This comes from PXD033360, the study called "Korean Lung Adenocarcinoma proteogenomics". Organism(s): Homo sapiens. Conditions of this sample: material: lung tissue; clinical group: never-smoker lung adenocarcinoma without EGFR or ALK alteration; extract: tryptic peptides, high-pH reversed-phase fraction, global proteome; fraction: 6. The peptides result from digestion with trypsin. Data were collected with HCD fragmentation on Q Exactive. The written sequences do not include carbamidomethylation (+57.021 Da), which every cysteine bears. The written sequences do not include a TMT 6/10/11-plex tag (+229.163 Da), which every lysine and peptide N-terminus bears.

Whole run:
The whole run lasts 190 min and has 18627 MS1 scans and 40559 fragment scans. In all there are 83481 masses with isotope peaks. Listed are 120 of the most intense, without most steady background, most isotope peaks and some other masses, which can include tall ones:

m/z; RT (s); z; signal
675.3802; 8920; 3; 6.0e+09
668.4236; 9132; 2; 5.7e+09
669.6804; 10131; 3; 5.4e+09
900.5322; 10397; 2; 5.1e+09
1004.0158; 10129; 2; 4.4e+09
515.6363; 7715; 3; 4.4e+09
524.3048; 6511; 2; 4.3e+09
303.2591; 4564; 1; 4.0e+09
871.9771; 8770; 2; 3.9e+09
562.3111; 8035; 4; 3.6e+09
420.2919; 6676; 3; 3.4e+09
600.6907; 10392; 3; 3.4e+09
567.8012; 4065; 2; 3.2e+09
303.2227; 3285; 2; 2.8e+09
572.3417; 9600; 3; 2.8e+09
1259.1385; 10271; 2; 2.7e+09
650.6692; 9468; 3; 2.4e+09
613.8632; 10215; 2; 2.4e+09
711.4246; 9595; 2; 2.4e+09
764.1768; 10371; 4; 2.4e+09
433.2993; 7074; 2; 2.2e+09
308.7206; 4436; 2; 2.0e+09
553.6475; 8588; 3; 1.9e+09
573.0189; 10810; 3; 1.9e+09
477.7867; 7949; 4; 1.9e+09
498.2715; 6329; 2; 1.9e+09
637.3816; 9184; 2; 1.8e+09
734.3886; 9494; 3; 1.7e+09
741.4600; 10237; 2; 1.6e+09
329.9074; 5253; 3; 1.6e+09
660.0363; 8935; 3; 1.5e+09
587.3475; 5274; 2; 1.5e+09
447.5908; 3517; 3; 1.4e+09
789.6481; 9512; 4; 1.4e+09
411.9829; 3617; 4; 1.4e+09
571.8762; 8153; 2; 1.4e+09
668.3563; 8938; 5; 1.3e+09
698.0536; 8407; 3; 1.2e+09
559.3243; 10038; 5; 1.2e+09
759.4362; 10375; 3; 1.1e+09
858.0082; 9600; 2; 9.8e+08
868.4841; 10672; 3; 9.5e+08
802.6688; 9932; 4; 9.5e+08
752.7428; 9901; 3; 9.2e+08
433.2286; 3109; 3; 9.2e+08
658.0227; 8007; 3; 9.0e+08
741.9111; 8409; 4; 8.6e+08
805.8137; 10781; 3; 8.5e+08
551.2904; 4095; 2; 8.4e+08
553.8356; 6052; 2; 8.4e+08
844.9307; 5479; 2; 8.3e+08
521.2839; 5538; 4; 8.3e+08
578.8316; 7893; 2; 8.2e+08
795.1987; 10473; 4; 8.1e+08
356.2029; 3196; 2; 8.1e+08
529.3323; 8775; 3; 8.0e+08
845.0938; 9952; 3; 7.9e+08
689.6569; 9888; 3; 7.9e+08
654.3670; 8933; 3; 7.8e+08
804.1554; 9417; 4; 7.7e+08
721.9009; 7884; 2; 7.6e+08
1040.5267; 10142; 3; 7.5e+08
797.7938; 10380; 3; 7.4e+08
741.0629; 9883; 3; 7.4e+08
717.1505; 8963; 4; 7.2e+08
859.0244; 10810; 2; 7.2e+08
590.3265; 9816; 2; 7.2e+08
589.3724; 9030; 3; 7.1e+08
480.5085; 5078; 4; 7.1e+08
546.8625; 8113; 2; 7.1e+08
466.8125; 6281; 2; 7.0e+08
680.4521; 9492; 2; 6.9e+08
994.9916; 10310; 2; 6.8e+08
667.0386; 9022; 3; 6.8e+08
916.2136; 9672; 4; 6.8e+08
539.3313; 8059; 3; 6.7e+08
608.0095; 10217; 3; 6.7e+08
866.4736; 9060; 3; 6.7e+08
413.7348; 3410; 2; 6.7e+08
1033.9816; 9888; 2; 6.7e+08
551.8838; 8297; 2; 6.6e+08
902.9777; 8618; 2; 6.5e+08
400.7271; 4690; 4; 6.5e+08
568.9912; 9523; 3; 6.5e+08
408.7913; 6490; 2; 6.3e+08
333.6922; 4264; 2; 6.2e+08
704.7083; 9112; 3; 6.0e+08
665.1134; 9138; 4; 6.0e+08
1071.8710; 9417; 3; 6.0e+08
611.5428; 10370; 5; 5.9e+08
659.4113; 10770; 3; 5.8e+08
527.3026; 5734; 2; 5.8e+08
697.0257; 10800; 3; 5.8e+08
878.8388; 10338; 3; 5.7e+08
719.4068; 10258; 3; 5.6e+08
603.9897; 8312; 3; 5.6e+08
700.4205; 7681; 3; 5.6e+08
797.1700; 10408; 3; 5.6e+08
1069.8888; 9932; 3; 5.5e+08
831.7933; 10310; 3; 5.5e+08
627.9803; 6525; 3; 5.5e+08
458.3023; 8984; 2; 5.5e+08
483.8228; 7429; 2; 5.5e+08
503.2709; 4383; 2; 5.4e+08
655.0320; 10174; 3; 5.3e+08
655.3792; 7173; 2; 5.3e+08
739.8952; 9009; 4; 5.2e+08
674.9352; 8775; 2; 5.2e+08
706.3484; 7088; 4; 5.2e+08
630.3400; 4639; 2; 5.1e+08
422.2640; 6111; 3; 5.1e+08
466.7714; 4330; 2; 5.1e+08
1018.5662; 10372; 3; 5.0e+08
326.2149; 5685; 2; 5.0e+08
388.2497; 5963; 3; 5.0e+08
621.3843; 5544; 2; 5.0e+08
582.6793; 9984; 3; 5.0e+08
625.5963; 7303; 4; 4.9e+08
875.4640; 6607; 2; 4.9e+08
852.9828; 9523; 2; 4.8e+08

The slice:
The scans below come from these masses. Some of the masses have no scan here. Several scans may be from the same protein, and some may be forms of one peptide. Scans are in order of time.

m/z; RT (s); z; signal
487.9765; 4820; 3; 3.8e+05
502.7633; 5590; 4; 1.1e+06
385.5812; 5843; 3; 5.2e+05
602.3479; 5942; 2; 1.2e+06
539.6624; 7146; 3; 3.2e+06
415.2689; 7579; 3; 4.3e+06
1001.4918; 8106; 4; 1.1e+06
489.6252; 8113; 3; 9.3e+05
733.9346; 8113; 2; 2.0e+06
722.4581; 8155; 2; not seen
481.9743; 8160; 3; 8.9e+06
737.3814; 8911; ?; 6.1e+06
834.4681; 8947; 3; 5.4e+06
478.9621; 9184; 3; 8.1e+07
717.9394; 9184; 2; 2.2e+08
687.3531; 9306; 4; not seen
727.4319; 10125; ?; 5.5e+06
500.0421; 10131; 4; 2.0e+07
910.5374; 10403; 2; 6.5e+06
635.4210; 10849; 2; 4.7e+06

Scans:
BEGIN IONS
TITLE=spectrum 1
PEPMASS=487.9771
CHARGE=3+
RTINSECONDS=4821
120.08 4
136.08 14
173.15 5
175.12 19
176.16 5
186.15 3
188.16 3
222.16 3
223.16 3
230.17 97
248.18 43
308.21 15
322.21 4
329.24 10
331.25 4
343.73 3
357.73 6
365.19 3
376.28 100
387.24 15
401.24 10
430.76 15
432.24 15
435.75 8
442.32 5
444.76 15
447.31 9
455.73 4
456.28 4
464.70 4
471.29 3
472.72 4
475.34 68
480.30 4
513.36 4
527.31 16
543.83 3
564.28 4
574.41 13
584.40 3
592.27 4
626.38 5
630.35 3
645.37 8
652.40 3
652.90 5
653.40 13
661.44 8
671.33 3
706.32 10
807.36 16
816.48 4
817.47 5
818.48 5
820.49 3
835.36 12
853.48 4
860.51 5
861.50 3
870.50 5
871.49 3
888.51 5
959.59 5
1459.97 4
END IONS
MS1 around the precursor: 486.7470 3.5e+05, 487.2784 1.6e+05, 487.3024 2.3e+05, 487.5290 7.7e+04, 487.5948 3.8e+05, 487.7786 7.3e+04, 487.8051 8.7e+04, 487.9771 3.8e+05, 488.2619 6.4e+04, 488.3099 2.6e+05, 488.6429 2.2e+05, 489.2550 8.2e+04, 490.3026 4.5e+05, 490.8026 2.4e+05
Matched peaks: 376.28 [y1] | 475.34 [y2] | 574.41 [y3] | 661.44 [y4] | 322.21 [b4^2] | 357.73 [b5^2] | 401.24 [b6^2] | 888.51 [b7] | 444.76 [b7^2] | 543.83 [b9^2] | 456.28 [b2-NH3] | 527.31 [b3-NH3] | 626.38 [b4-NH3] | 870.50 [b7-H2O] | 871.49 [b7-NH3] | 435.75 [b7-H2O^2] | 860.51 [a7] | 230.17 [whole tag]
ID: RSAVASSVVK
ID confidence: 99%
From: Histone deacetylase 7 (HDAC7, Q8WUI4)

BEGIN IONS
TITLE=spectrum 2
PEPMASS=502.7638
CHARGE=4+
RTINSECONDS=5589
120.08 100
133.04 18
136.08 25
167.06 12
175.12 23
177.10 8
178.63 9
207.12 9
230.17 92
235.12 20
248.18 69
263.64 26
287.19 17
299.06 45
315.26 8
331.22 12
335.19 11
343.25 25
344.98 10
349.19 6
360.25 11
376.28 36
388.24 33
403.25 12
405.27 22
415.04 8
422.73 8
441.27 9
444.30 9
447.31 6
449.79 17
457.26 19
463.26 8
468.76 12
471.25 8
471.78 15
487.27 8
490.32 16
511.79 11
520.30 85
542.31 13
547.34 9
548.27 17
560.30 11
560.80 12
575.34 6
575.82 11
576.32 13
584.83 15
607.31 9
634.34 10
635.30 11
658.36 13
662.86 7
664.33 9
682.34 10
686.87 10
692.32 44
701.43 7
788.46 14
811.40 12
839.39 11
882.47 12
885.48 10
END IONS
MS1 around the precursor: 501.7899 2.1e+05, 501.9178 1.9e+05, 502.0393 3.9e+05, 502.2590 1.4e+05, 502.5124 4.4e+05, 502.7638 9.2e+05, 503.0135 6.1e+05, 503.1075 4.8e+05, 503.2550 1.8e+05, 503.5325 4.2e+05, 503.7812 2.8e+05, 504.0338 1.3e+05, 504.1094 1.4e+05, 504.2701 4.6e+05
Matched peaks: 376.28 [y1] | 403.25 [y4^2] | 471.78 [y5^2] | 520.30 [y6^2] | 584.83 [y7^2] | 658.36 [y8^2] | 686.87 [y9^2] | 287.19 [b1] | 388.24 [b2] | 548.27 [b3] | 635.30 [b4] | 692.32 [b5] | 839.39 [b6] | 701.43 [y3-NH3] | 788.46 [y4-NH3] | 463.26 [y5-NH3^2] | 511.79 [y6-NH3^2] | 575.82 [y7-H2O^2] | 360.25 [a2] | 607.31 [a4] | 664.33 [a5] | 811.40 [a6] | 207.12 [internal PH-CO] | 235.12 [internal PH] | 120.08 [imm(F)] | 133.04 [imm(C(cam))] | 230.17 [whole tag] | 576.32 [y7-H2O^2 M+1]
ID: GTCSGFEPHSWRK isolated at M+1
ID confidence: 99%
From: LIM and cysteine-rich domains protein 1 (LMCD1, Q9NZU5)

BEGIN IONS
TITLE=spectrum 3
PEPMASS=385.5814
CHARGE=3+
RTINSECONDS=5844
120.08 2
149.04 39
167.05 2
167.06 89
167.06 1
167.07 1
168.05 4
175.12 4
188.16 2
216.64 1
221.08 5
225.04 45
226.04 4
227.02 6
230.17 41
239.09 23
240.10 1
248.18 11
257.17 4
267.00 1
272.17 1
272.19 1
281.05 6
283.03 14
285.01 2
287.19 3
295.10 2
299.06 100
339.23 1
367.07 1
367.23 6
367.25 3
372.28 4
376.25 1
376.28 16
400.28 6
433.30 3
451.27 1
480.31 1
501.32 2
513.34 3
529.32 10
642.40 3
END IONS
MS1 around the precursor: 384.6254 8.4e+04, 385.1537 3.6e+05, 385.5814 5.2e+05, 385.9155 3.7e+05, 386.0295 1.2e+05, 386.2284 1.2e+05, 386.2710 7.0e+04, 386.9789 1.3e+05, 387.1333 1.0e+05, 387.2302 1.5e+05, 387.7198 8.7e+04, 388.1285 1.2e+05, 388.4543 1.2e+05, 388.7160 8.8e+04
Matched peaks: no assignments
ID: none found

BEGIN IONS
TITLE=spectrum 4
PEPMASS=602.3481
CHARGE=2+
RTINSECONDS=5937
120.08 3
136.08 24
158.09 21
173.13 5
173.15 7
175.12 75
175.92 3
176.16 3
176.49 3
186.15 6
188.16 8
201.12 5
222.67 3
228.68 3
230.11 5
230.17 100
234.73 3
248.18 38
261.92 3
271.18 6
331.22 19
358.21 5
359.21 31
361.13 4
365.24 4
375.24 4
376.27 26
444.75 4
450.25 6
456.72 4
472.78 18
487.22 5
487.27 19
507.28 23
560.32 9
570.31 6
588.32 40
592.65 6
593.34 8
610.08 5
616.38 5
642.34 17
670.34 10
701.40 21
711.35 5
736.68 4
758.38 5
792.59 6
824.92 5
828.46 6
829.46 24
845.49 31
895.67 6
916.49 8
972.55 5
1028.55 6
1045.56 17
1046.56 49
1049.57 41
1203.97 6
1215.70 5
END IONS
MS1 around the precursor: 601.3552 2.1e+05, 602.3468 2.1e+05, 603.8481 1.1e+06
Matched peaks: 175.12 [y1] | 375.24 [y3] | 616.38 [y5] | 845.49 [y7] | 359.21 [b1] | 487.27 [b2] | 588.32 [b3] | 701.40 [b4] | 829.46 [b5] | 916.49 [b6] | 158.09 [y1-NH3] | 271.18 [y2-NH3] | 358.21 [y3-NH3] | 828.46 [y7-NH3] | 570.31 [b3-H2O] | 331.22 [a1] | 560.32 [a3] | 593.34 [precursor-H2O^2] | 230.17 [whole tag]
ID: EQTLQSLR
ID confidence: 99%
From: Serine/threonine-protein kinase SIK3 (SIK3, Q9Y2K2)

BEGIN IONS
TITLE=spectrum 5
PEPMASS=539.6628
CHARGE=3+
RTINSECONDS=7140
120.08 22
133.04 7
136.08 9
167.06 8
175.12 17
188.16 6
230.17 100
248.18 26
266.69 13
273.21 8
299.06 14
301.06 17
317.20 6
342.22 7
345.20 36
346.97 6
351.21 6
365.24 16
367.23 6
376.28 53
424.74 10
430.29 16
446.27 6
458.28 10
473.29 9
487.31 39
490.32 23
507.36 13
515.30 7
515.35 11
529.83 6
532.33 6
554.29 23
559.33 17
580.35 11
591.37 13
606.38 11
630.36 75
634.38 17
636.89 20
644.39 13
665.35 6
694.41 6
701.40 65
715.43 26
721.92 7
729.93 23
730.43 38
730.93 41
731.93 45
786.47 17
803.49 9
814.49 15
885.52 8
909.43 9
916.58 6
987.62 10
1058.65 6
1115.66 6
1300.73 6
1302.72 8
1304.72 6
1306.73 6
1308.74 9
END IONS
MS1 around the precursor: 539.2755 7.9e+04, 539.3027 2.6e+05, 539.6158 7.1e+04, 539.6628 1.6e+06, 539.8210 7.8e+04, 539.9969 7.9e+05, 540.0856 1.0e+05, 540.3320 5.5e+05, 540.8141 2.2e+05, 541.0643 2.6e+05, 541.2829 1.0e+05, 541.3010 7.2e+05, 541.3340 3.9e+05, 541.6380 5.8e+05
Matched peaks: 376.28 [y1] | 266.69 [y2^2] | 803.49 [y5] | 916.58 [y6] | 987.62 [y7] | 1058.65 [y8] | 529.83 [y8^2] | 580.35 [y9^2] | 636.89 [y10^2] | 345.20 [b1] | 458.28 [b2] | 559.33 [b3] | 630.36 [b4] | 701.40 [b5] | 814.49 [b6] | 885.52 [b7] | 515.35 [y2-NH3] | 644.39 [y3-NH3] | 715.43 [y4-NH3] | 786.47 [y5-NH3] | 317.20 [a1] | 430.29 [a2] | 230.17 [whole tag]
ID: DITAALAAERK
ID confidence: 99%
From: Dynamin-1 (DNM1, Q05193)

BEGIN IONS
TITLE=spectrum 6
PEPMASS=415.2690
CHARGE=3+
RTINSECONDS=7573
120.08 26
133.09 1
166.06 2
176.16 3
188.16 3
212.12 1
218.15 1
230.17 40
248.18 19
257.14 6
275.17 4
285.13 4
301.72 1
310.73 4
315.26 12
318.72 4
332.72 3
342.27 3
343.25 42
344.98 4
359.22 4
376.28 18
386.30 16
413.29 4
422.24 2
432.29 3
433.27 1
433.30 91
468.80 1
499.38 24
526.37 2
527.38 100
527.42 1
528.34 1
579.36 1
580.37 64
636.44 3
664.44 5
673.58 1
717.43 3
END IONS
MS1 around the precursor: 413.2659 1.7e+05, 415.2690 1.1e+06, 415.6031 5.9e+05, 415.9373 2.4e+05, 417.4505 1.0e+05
Matched peaks: 376.28 [y1] | 433.30 [y2] | 580.37 [y3] | 717.43 [y4] | 359.22 [y4^2] | 343.25 [b1] | 527.38 [b3] | 664.44 [b4] | 332.72 [b4^2] | 315.26 [a1] | 386.30 [a2] | 499.38 [a3] | 636.44 [a4] | 257.14 [internal HF-CO] | 285.13 [internal HF] | 120.08 [imm(F)] | 230.17 [whole tag]
ID: LAIHFGK
ID confidence: 98%
From: Hemoglobin subunit gamma-1 (HBG1, P69891) (or a close relative)

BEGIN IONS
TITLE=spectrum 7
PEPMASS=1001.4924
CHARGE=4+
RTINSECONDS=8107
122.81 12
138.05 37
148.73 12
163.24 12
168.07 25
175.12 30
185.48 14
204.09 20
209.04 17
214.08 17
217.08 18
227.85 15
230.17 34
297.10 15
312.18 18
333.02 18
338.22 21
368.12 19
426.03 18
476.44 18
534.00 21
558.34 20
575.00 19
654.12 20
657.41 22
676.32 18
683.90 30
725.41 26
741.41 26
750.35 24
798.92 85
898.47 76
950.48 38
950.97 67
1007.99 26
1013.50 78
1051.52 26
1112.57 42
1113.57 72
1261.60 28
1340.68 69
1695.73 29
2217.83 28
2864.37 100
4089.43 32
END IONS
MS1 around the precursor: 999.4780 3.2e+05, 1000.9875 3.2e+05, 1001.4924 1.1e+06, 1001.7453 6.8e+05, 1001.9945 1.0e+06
Matched peaks: 175.12 [y1] | 312.18 [y2] | 898.47 [y8] | 1013.50 [y9] | 1112.57 [y10] | 1340.68 [y12] | 950.97 [y18^2] | 558.34 [b4] | 657.41 [b5] | 683.90 [b11^2] | 741.41 [b12^2] | 798.92 [b13^2] | 950.48 [b16^2] | 217.08 [internal SE] | 230.17 [whole tag] | 1113.57 [y10 M+1]
ID: VTGAVPERVVEDDSSENSSESGSLEVVDSSGEIIHR isolated at M+2
ID confidence: 55%
Also possible: VTGAVPERVVEDDSSEN[+0.9840]SSESGSLEVVDSSGEIIHR isolated at M+1, probability 35%
A deamidated peptide is hard to tell from a heavier isotope of the unmodified one.
From: Kinesin-like protein KIF13A (KIF13A, Q9H1H9)

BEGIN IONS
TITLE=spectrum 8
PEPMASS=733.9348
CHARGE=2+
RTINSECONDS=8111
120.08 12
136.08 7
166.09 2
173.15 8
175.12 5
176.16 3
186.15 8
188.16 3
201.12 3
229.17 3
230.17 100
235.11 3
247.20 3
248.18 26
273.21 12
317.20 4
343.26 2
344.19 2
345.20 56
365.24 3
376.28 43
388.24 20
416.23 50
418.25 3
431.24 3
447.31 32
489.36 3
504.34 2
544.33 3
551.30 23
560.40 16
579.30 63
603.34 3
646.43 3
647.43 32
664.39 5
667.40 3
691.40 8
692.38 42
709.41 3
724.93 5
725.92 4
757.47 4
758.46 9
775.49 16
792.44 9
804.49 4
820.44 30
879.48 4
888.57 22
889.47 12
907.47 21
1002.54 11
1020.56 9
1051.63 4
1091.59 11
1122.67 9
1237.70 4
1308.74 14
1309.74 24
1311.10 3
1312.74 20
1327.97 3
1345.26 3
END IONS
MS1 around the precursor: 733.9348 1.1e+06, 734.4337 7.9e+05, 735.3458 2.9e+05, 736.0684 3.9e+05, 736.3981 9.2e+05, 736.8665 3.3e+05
Matched peaks: 376.28 [y1] | 447.31 [y2] | 560.40 [y3] | 647.43 [y4] | 775.49 [y5] | 888.57 [y6] | 1051.63 [y7] | 1122.67 [y8] | 345.20 [b1] | 416.23 [b2] | 579.30 [b3] | 692.38 [b4] | 820.44 [b5] | 907.47 [b6] | 1020.56 [b7] | 1091.59 [b8] | 757.47 [y5-H2O] | 758.46 [y5-NH3] | 889.47 [b6-H2O] | 1002.54 [b7-H2O] | 317.20 [a1] | 388.24 [a2] | 551.30 [a3] | 664.39 [a4] | 792.44 [a5] | 879.48 [a6] | 724.93 [precursor-H2O^2] | 201.12 [internal SL] | 235.11 [internal AY] | 136.08 [imm(Y)] | 230.17 [whole tag]
ID: DAYLQSLAK
ID confidence: 99%
From: Surfeit locus protein 6 (SURF6, O75683)

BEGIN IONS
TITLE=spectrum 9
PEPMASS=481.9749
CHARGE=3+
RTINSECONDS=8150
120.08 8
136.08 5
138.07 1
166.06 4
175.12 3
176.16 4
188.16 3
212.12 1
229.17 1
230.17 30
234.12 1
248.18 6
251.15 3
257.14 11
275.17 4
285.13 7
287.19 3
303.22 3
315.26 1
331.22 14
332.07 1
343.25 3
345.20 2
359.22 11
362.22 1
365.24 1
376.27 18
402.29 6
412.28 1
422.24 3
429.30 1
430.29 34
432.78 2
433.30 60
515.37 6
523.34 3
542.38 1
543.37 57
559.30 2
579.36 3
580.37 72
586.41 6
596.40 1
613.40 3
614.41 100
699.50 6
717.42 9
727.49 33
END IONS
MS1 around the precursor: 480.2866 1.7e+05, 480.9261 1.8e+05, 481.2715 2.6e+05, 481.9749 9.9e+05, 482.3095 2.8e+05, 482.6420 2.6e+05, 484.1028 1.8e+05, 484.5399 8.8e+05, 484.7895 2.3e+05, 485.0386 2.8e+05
Against scan 6, the neutral mass is about 200.12 Da heavier. Recurring here: scan 6's y1, y2, y3, y4 and y4^2. Shifted by that mass, divided by the ion's charge: that scan's b1 to 543.37 (b3 here), b3 to 727.49 (b5 here), b4^2 to 432.78 (b6^2 here).
Matched peaks: 376.27 [y1] | 433.30 [y2] | 580.37 [y3] | 717.42 [y4] | 359.22 [y4^2] | 331.22 [b1] | 430.29 [b2] | 543.37 [b3] | 614.41 [b4] | 727.49 [b5] | 432.78 [b6^2] | 412.28 [b2-H2O] | 596.40 [b4-H2O] | 303.22 [a1] | 402.29 [a2] | 515.37 [a3] | 586.41 [a4] | 699.50 [a5] | 251.15 [internal IH] | 257.14 [internal HF-CO] | 285.13 [internal HF] | 120.08 [imm(F)] | 230.17 [whole tag]
ID: TVLAIHFGK
ID confidence: 99%
From: Hemoglobin subunit gamma-1 (HBG1, P69891) (or a close relative)

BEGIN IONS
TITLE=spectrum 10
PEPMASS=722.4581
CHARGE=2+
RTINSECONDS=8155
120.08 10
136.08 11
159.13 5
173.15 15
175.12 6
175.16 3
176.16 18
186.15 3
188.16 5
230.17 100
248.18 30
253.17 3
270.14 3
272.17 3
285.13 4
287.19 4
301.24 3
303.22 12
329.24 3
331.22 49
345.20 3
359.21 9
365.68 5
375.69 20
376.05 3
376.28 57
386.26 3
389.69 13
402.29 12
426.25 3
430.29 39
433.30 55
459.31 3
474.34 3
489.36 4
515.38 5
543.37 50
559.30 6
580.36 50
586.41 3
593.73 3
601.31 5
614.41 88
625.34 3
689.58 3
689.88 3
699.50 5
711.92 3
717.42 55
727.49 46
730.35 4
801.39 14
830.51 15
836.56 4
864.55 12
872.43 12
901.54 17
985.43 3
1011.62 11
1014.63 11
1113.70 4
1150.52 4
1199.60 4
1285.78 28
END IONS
The same neutral mass as scan 9, at another charge and at about the same time. Shared peaks include scan 9's b3, b4, b5, y1, y2, y3, y4 and y4^2.
Matched peaks: 376.28 [y1] | 433.30 [y2] | 580.36 [y3] | 717.42 [y4] | 359.21 [y4^2] | 830.51 [y5] | 901.54 [y6] | 1014.63 [y7] | 1113.70 [y8] | 331.22 [b1] | 430.29 [b2] | 543.37 [b3] | 614.41 [b4] | 727.49 [b5] | 864.55 [b6] | 1011.62 [b7] | 303.22 [a1] | 402.29 [a2] | 515.38 [a3] | 586.41 [a4] | 699.50 [a5] | 836.56 [a6] | 285.13 [internal HF] | 120.08 [imm(F)] | 230.17 [whole tag]
ID: TVLAIHFGK
ID confidence: 99%
From: Hemoglobin subunit gamma-1 (HBG1, P69891) (or a close relative)

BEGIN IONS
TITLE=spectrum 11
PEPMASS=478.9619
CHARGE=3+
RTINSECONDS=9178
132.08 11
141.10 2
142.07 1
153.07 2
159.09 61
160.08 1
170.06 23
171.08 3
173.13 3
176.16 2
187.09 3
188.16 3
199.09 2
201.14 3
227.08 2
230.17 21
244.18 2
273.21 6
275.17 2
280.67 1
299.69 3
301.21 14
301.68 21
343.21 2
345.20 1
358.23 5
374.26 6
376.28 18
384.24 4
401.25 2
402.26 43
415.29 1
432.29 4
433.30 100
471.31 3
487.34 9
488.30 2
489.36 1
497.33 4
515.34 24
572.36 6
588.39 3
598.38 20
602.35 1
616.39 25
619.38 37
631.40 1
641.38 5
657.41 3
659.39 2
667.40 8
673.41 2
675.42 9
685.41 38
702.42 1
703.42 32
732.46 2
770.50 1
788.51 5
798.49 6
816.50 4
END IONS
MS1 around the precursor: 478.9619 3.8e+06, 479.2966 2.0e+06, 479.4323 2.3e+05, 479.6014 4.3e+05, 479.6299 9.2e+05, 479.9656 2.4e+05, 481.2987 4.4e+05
Matched peaks: 376.28 [y1] | 433.30 [y2] | 619.38 [y3] | 732.46 [y4] | 301.21 [b1] | 402.26 [b2] | 515.34 [b3] | 616.39 [b4] | 703.42 [b5] | 816.50 [b6] | 415.29 [y2-H2O] | 602.35 [y3-NH3] | 301.68 [y3-NH3^2] | 384.24 [b2-H2O] | 497.33 [b3-H2O] | 598.38 [b4-H2O] | 685.41 [b5-H2O] | 798.49 [b6-H2O] | 273.21 [a1] | 374.26 [a2] | 487.34 [a3] | 588.39 [a4] | 675.42 [a5] | 788.51 [a6] | 159.09 [imm(W)] | 230.17 [whole tag]
ID: ATITSLWGK
ID confidence: 99%
From: Hemoglobin subunit gamma-1 (HBG1, P69891) (or a close relative)

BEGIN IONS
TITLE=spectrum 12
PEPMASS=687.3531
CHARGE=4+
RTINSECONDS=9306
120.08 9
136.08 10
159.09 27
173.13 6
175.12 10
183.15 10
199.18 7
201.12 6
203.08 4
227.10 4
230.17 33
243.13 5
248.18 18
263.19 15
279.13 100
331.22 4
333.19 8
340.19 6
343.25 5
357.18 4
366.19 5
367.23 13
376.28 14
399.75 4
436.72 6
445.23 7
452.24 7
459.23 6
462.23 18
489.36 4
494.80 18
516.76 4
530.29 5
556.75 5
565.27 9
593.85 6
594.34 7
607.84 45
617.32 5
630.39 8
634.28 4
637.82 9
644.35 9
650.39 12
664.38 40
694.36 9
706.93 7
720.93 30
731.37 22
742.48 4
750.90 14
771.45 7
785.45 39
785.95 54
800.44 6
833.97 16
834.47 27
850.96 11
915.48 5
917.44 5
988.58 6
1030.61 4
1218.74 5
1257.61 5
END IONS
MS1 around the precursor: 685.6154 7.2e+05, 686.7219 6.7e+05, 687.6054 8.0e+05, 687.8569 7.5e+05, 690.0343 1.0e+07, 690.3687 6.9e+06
Matched peaks: 175.12 [y1] | 333.19 [y3] | 462.23 [y4] | 634.28 [y6] | 452.24 [y8^2] | 516.76 [y9^2] | 637.82 [y11^2] | 694.36 [y12^2] | 750.90 [y13^2] | 800.44 [y14^2] | 850.96 [y15^2] | 915.48 [y16^2] | 367.23 [b1] | 530.29 [b2] | 617.32 [b3] | 731.37 [b4] | 366.19 [b4^2] | 459.23 [b5^2] | 1257.61 [y11-NH3] | 357.18 [b4-H2O^2] | 565.27 [b7-H2O^2] | 136.08 [imm(Y)] | 159.09 [imm(W)] | 230.17 [whole tag]
ID: HYSNWETVLILEELRGDEGTR
ID confidence: 99%
From: 5'-nucleotidase domain-containing protein 1 (NT5DC1, Q5TFE4)

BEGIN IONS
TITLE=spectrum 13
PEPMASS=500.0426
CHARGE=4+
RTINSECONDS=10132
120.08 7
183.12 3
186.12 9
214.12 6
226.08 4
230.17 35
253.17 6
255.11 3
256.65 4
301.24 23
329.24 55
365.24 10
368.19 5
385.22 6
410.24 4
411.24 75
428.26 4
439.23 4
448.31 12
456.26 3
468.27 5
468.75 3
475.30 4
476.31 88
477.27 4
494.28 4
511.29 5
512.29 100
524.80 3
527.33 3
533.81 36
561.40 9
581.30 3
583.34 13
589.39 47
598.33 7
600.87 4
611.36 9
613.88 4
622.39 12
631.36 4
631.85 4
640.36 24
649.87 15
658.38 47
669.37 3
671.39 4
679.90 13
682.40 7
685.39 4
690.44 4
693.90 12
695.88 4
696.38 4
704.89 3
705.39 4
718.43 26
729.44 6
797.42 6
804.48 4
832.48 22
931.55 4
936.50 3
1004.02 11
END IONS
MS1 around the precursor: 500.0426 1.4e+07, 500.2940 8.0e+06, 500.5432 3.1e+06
Matched peaks: no assignments
ID: no peptide assigned

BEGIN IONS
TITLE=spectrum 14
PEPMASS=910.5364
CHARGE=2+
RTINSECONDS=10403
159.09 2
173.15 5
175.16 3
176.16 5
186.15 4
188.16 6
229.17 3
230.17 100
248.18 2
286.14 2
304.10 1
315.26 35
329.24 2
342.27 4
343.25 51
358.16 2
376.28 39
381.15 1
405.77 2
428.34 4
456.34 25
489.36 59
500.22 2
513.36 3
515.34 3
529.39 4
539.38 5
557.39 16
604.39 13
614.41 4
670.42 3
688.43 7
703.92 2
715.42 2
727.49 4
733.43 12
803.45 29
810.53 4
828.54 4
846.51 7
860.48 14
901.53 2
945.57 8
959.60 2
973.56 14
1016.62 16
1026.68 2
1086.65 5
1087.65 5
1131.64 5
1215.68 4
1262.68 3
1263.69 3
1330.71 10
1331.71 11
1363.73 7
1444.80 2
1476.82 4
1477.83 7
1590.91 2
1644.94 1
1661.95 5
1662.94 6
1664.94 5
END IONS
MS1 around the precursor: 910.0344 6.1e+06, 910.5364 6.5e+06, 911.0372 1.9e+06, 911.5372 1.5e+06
Matched peaks: 376.28 [y1] | 489.36 [y2] | 604.39 [y3] | 733.43 [y4] | 846.51 [y5] | 959.60 [y6] | 1016.62 [y7] | 1131.64 [y8] | 1262.68 [y9] | 1363.73 [y10] | 1476.82 [y11] | 343.25 [b1] | 456.34 [b2] | 557.39 [b3] | 688.43 [b4] | 803.45 [b5] | 860.48 [b6] | 973.56 [b7] | 1086.65 [b8] | 1215.68 [b9] | 1330.71 [b10] | 715.42 [y4-H2O] | 539.38 [b3-H2O] | 670.42 [b4-H2O] | 315.26 [a1] | 428.34 [a2] | 529.39 [a3] | 945.57 [a7] | 901.53 [precursor-NH3^2] | 286.14 [internal DGL] | 304.10 [internal MDG] | 358.16 [internal IED] | 230.17 [whole tag] | 1087.65 [b8 M+1] | 1263.69 [y9 M+1] | 1331.71 [b10 M+1] | 1477.83 [y11 M+1]
ID: ILTMDGLIEDIK isolated at M+1
ID confidence: 99%
From: Small ribosomal subunit protein bS21m (MRPS21, P82921)

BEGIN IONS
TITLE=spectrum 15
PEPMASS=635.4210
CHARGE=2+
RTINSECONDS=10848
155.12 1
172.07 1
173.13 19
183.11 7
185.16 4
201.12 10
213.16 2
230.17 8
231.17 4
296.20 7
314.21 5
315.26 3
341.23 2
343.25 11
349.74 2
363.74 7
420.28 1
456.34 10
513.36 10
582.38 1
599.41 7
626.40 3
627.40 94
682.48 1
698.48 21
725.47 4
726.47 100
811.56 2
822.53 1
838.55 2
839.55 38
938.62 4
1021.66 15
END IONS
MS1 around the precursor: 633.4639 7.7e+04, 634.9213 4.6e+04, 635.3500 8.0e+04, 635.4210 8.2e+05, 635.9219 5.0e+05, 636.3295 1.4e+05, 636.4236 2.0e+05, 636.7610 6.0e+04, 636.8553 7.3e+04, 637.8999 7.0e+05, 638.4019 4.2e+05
Matched peaks: 231.17 [y2] | 343.25 [b1] | 456.34 [b2] | 513.36 [b3] | 627.40 [b4] | 726.47 [b5] | 839.55 [b6] | 938.62 [b7] | 213.16 [y2-H2O] | 314.21 [y3-H2O] | 822.53 [b6-NH3] | 1021.66 [b8-H2O] | 315.26 [a1] | 599.41 [a4] | 698.48 [a5] | 811.56 [a6] | 172.07 [internal GN] | 173.13 [internal VT-CO] | 183.11 [internal VT-H2O] | 201.12 [internal VT] | 230.17 [whole tag]
ID: LLGNVLVTVL
ID confidence: 99%
From: Hemoglobin subunit gamma-1 (HBG1, P69891) (or a close relative)

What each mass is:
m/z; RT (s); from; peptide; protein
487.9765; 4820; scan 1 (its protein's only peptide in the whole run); RSAVASSVVK; HDAC7 (rests on one peptide)
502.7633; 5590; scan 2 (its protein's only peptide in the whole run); GTCSGFEPHSWRK isolated at M+1; LMCD1 (rests on one peptide)
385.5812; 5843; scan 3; not assigned; -
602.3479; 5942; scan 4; EQTLQSLR; SIK3
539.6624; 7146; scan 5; DITAALAAERK; DNM1
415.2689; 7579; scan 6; LAIHFGK; HBG1 (or a close relative)
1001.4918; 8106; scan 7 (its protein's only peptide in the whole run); VTGAVPERVVEDDSSENSSESGSLEVVDSSGEIIHR isolated at M+2 (uncertain); KIF13A (rests on one peptide)
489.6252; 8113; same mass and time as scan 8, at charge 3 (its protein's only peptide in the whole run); DAYLQSLAK; SURF6 (rests on one peptide)
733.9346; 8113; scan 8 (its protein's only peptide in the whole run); DAYLQSLAK; SURF6 (rests on one peptide)
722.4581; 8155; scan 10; TVLAIHFGK; HBG1 (or a close relative)
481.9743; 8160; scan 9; TVLAIHFGK; HBG1 (or a close relative)
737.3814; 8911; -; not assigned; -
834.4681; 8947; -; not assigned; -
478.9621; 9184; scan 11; ATITSLWGK; HBG1 (or a close relative)
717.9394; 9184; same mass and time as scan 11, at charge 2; ATITSLWGK; HBG1 (or a close relative)
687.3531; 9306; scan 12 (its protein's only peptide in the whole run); HYSNWETVLILEELRGDEGTR; NT5DC1 (rests on one peptide)
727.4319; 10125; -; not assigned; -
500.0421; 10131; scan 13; not assigned; -
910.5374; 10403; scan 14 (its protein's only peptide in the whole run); ILTMDGLIEDIK isolated at M+1; MRPS21 (rests on one peptide)
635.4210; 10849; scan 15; LLGNVLVTVL; HBG1 (or a close relative)

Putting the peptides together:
- Scans 6, 9, 10, 11 and 15: 4 peptides of Hemoglobin subunit gamma-1 (HBG1, P69891). These scans cover residues 10-18 and 106-121 of its 147 residues. Each could also come from a close relative.